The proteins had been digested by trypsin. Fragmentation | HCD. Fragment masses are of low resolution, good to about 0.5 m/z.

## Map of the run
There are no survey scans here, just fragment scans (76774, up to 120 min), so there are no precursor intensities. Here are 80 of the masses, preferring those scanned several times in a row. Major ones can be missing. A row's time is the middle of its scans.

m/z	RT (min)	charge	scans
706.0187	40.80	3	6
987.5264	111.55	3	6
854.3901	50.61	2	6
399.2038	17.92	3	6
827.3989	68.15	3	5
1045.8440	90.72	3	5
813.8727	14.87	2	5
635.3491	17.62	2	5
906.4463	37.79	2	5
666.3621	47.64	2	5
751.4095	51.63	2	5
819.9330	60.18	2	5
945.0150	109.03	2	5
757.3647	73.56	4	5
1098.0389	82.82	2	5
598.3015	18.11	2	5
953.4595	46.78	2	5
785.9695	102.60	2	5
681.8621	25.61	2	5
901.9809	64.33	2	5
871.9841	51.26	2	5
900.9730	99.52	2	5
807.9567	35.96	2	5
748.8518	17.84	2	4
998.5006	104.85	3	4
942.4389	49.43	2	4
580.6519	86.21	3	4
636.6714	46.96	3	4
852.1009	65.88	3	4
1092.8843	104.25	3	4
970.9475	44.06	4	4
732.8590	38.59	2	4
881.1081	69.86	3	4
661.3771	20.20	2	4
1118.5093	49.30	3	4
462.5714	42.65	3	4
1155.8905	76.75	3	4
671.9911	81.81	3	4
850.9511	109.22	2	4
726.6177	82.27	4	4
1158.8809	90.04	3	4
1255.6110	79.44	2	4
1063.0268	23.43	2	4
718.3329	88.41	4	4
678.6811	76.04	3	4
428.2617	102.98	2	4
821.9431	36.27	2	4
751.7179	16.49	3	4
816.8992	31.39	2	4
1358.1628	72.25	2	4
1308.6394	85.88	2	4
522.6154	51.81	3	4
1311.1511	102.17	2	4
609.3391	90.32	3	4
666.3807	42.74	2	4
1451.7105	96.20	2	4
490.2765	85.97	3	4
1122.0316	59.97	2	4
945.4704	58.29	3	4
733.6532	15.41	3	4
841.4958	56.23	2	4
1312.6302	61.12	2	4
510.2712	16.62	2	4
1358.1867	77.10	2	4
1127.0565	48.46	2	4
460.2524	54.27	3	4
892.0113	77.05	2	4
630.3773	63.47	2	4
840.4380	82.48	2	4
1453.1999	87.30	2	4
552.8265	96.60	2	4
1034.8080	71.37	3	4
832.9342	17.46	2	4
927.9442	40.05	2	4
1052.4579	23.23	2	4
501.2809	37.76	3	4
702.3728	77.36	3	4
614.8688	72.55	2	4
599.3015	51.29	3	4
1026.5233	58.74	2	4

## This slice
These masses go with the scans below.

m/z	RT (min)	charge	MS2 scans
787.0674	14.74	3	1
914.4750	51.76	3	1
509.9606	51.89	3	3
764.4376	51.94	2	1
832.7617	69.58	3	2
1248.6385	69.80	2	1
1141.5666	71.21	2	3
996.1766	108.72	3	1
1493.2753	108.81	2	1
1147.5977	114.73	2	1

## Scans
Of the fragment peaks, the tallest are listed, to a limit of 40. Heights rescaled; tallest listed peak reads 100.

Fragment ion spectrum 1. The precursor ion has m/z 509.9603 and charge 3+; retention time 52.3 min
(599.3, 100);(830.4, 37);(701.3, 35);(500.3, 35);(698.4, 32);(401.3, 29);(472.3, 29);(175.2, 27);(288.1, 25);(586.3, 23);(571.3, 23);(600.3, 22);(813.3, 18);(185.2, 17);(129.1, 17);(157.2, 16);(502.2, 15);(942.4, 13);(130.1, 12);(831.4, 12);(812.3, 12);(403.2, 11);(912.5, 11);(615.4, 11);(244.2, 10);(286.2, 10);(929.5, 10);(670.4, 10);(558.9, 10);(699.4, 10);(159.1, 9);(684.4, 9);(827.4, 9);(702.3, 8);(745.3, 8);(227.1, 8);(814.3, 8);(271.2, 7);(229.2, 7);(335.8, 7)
Sequence: MRVLVVEDNALLR
Confidence in the match: 0.99
Identified fragments:
157.2 → y(1)-18
175.2 → y(1)
288.1 → y(2) or b(2)
401.3 → y(3)
472.3 → y(4)
500.3 → b(4)
571.3 → y(10)^2 or a(5)
586.3 → y(5)
599.3 → b(5)
600.3 → b(5)+i
684.4 → y(6)-17
698.4 → b(6)
699.4 → b(6)+i
701.3 → y(6)
702.3 → y(6)+i
812.3 → y(7)-18
827.4 → b(7)
830.4 → y(7)
831.4 → y(7)+i
912.5 → y(8)-17
929.5 → y(8)
942.4 → b(8)

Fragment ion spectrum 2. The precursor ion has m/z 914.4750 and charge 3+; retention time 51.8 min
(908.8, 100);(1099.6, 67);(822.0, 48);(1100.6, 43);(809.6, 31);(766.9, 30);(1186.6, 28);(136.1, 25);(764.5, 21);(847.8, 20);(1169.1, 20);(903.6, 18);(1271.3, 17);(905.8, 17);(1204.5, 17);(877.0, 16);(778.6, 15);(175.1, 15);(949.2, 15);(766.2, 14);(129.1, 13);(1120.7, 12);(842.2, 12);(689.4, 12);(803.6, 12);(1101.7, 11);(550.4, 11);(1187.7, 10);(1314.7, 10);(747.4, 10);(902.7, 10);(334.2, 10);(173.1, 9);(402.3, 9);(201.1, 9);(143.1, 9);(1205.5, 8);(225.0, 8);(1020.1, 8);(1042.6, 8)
Sequence: ISN(+0.98)GEGVERVFQTHSPVVDSISVKR
Confidence in the match: 0.80
Identified fragments:
173.1 → a(2)
175.1 → y(1)
201.1 → b(2)
402.3 → y(3)
550.4 → y(10)^2
689.4 → y(6)
747.4 → y(20)^3
778.6 → b(14)^2
809.6 → y(22)^3
822.0 → b(15)^2
847.8 → y(23)^3
877.0 → y(24)^3
903.6 → y(8)
908.8 → precursor-18^3
1042.6 → y(18)^2 or b(10)
1099.6 → y(10)
1100.6 → y(10)+i
1120.7 → y(20)^2
1186.6 → y(11)
1187.7 → y(11)+i
1271.3 → y(23)^2
1314.7 → y(24)^2

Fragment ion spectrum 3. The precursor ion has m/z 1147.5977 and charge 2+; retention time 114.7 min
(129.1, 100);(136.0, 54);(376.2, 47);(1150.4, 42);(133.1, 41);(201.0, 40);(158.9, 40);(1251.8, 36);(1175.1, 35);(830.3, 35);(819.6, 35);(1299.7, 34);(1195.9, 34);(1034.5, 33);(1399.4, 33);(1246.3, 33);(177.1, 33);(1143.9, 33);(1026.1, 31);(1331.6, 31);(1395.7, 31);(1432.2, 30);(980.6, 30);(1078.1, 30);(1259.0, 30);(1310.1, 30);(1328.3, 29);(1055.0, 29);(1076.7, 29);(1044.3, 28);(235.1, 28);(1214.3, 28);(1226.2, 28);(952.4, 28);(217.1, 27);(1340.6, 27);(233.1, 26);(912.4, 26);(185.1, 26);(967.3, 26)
Sequence: unassigned

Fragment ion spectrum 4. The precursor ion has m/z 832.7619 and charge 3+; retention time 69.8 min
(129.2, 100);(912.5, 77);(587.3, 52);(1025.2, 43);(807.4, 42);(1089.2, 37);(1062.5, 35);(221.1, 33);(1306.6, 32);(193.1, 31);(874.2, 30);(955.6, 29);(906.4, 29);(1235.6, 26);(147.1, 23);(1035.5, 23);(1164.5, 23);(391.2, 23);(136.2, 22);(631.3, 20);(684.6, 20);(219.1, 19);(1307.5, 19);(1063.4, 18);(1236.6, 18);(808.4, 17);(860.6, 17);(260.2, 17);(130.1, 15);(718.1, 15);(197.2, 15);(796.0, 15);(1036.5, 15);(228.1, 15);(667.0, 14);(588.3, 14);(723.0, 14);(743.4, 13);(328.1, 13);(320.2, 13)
Sequence: GYVKDVDDGLKAAEEVGYPVMIK
Confidence in the match: 0.99
Identified fragments:
129.2 → y(1)-18
136.2 → imm. Y
147.1 → y(1)
193.1 → a(2)
221.1 → b(2)
260.2 → y(2)
320.2 → b(3)
391.2 → y(3)
587.3 → y(5)
588.3 → y(5)+i
631.3 → b(12)^2
667.0 → b(13)^2
718.1 → y(13)^2
796.0 → b(15)^2
807.4 → y(7)
808.4 → y(7)+i
860.6 → y(16)^2
874.2 → b(17)^2 or b(8)-18
906.4 → y(8)
955.6 → b(18)^2
1025.2 → y(19)^2
1035.5 → y(9)
1036.5 → y(9)+i
1062.5 → b(10)
1063.4 → b(10)+i
1089.2 → y(20)^2
1164.5 → y(10)
1235.6 → y(11)
1236.6 → y(11)+i
1306.6 → y(12)
1307.5 → y(12)+i

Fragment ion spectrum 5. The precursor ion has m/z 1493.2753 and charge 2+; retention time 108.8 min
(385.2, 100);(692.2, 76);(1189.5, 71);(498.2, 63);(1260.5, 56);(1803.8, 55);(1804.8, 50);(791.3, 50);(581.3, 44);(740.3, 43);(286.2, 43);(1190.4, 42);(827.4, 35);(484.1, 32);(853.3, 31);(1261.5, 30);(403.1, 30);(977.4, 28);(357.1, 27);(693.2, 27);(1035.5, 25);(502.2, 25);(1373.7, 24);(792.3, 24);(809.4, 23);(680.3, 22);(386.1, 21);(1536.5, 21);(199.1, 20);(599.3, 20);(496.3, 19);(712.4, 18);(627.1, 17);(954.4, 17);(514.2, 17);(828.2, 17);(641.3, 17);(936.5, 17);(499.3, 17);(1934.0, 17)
Sequence: ILEPGMVLTVEPGLYIAPDADVPEQYR
Confidence in the match: 0.90
Identified fragments:
199.1 → a(2)
641.3 → b(6)
692.2 → y(5)
693.2 → y(5)+i
712.4 → a(7)
740.3 → b(7)
791.3 → y(6)
792.3 → y(6)+i
853.3 → b(8)
936.5 → b(9)-18
954.4 → b(9)
977.4 → y(8)
1035.5 → b(10)-18
1189.5 → y(10)
1190.4 → y(10)+i
1260.5 → y(11)
1261.5 → y(11)+i
1373.7 → y(12)
1536.5 → y(13)
1803.8 → y(16)
1804.8 → y(16)+i

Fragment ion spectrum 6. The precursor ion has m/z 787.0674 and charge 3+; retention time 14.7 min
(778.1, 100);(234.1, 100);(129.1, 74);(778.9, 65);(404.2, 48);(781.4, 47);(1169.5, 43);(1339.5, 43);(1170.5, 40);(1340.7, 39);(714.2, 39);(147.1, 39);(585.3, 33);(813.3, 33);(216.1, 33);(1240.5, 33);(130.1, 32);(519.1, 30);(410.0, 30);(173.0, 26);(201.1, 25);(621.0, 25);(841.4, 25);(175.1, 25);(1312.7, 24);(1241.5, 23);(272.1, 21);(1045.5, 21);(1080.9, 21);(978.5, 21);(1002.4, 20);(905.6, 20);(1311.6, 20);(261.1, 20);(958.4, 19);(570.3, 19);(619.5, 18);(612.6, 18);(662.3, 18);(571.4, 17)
Sequence: unidentified

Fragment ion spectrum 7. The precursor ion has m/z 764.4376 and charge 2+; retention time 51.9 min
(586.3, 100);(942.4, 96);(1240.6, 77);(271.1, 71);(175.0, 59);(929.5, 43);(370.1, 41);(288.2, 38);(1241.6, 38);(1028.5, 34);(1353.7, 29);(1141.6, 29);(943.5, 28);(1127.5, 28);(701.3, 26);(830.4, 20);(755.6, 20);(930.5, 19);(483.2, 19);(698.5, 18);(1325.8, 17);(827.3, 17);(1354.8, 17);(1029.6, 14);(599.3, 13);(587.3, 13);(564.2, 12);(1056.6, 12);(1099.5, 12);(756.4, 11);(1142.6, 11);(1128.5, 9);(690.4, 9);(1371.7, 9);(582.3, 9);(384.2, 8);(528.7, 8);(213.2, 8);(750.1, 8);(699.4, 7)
Same neutral mass as scan 1, in a different charge state and at about the same time. Shared peaks include scan 1's b(6), b(7), b(8), y(1), y(5), y(6), y(7) and y(8).
Sequence: MRVLVVEDNALLR
Confidence in the match: 0.99
Identified fragments:
175.0 → y(1)
271.1 → b(2)-17
288.2 → y(2)
370.1 → b(3)-17
384.2 → y(3)-17
483.2 → b(4)-17
528.7 → b(9)^2
564.2 → b(10)^2
582.3 → b(5)-17
586.3 → y(5)
587.3 → y(5)+i
599.3 → b(5)
698.5 → b(6)
699.4 → b(6)+i
701.3 → y(6)
755.6 → precursor-18^2
827.3 → b(7)
830.4 → y(7)
929.5 → y(8)
930.5 → y(8)+i
942.4 → b(8)
943.5 → b(8)+i
1028.5 → y(9)
1029.6 → y(9)+i
1056.6 → b(9)
1099.5 → a(10)
1127.5 → b(10)
1128.5 → b(10)+i
1141.6 → y(10)
1142.6 → y(10)+i
1240.6 → y(11)
1241.6 → y(11)+i
1353.7 → b(12)
1354.8 → b(12)+i

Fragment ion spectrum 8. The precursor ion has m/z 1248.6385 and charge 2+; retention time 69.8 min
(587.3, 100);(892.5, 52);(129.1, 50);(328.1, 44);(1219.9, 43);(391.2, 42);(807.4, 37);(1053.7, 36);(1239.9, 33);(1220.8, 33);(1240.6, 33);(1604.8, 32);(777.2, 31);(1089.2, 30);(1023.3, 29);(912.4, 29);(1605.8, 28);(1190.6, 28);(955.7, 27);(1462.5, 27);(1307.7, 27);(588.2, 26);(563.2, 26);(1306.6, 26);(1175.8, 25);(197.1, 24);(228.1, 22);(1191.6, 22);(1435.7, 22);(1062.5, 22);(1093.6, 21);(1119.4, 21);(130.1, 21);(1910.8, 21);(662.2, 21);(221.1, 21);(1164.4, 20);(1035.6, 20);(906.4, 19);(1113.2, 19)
Same neutral mass as scan 4, at another charge and at about the same time. The peaks in common include that scan's y(3), y(5), y(7), y(8), y(9), y(10), y(12) and y(20)^2.
Sequence: GYVKDVDDGLKAAEEVGYPVMIK
Confidence in the match: 0.99
Identified fragments:
129.1 → y(1)-18
221.1 → b(2)
391.2 → y(3)
563.2 → b(5)
587.3 → y(5)
588.2 → y(5)+i
662.2 → b(6)
777.2 → b(7)
807.4 → y(7)
892.5 → b(8)
906.4 → y(8)
955.7 → b(18)^2
1035.6 → y(9)
1053.7 → b(20)^2
1062.5 → b(10)
1089.2 → y(20)^2
1164.4 → y(10)
1175.8 → b(22)^2
1190.6 → b(11)
1191.6 → b(11)+i
1219.9 → y(22)^2
1239.9 → precursor-18^2
1306.6 → y(12)
1604.8 → y(15)
1605.8 → y(15)+i

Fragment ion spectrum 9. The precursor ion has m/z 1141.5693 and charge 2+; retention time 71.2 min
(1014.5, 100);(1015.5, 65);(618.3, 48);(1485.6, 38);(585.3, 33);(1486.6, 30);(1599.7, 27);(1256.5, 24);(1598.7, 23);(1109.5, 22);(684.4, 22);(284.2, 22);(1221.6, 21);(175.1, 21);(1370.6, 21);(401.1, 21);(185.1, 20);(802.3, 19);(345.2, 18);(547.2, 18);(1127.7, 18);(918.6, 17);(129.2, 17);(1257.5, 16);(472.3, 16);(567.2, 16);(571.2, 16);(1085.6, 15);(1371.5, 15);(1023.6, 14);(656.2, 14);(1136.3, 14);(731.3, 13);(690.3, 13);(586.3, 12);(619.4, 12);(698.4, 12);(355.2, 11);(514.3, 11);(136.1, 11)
Sequence: LAVADDVIDNNGAPDAIASDVAR
Confidence in the match: 0.99
Identified fragments:
175.1 → y(1)
185.1 → b(2)
284.2 → b(3)
345.2 → y(3)
355.2 → b(4)
547.2 → y(5)
567.2 → b(6)-18
585.3 → b(6)
586.3 → b(6)+i
618.3 → y(6)
619.4 → y(6)+i
656.2 → a(7)
684.4 → b(7)
731.3 → y(7)
802.3 → y(8)
1014.5 → y(10)
1015.5 → y(10)+i
1085.6 → y(11)
1256.5 → y(13)
1257.5 → y(13)+i
1370.6 → y(14)
1371.5 → y(14)+i
1485.6 → y(15)
1486.6 → y(15)+i
1598.7 → y(16)
1599.7 → y(16)+i

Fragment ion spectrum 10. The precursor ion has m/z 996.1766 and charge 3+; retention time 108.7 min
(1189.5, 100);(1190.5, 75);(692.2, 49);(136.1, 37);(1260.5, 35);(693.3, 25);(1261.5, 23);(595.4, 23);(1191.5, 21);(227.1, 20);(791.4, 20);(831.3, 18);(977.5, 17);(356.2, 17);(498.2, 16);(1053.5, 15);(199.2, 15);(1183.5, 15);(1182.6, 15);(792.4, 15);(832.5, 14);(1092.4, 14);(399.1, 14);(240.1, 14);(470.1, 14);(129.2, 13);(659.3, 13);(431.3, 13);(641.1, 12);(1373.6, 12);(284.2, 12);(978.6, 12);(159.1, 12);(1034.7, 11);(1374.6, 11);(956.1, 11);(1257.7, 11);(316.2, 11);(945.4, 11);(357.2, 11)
Sequence: ILEPGMVLTVEPGLYIAPDADVPEQYR isolated at M+1
Confidence in the match: 0.60
Other contenders: ILEPGMVLTVEPGLYIAPDADVPEQ(+0.98)YR - 0.05
Either deamidation, or the instrument picked a heavier isotope.
Identified fragments for the leading candidate:
136.1 → imm. Y
199.2 → a(2)
227.1 → b(2)
356.2 → b(3)
595.4 → y(10)^2 or y(4)
692.2 → y(5)
693.3 → y(5)+i
791.4 → y(6)
977.5 → y(8)
978.6 → y(8)+i
1053.5 → b(10)
1092.4 → y(9)
1182.6 → b(11)
1189.5 → y(10)
1190.5 → y(10)+i
1260.5 → y(11)
1261.5 → y(11)+i
1373.6 → y(12)
1374.6 → y(12)+i

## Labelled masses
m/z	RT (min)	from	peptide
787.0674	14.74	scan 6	unassigned
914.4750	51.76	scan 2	ISN(+0.98)GEGVERVFQTHSPVVDSISVKR (uncertain)
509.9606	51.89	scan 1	MRVLVVEDNALLR
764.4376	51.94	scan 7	MRVLVVEDNALLR
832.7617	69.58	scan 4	GYVKDVDDGLKAAEEVGYPVMIK
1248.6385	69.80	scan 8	GYVKDVDDGLKAAEEVGYPVMIK
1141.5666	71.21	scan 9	LAVADDVIDNNGAPDAIASDVAR
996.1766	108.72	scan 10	ILEPGMVLTVEPGLYIAPDADVPEQYR isolated at M+1 (uncertain)
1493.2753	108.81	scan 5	ILEPGMVLTVEPGLYIAPDADVPEQYR
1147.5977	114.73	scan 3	unassigned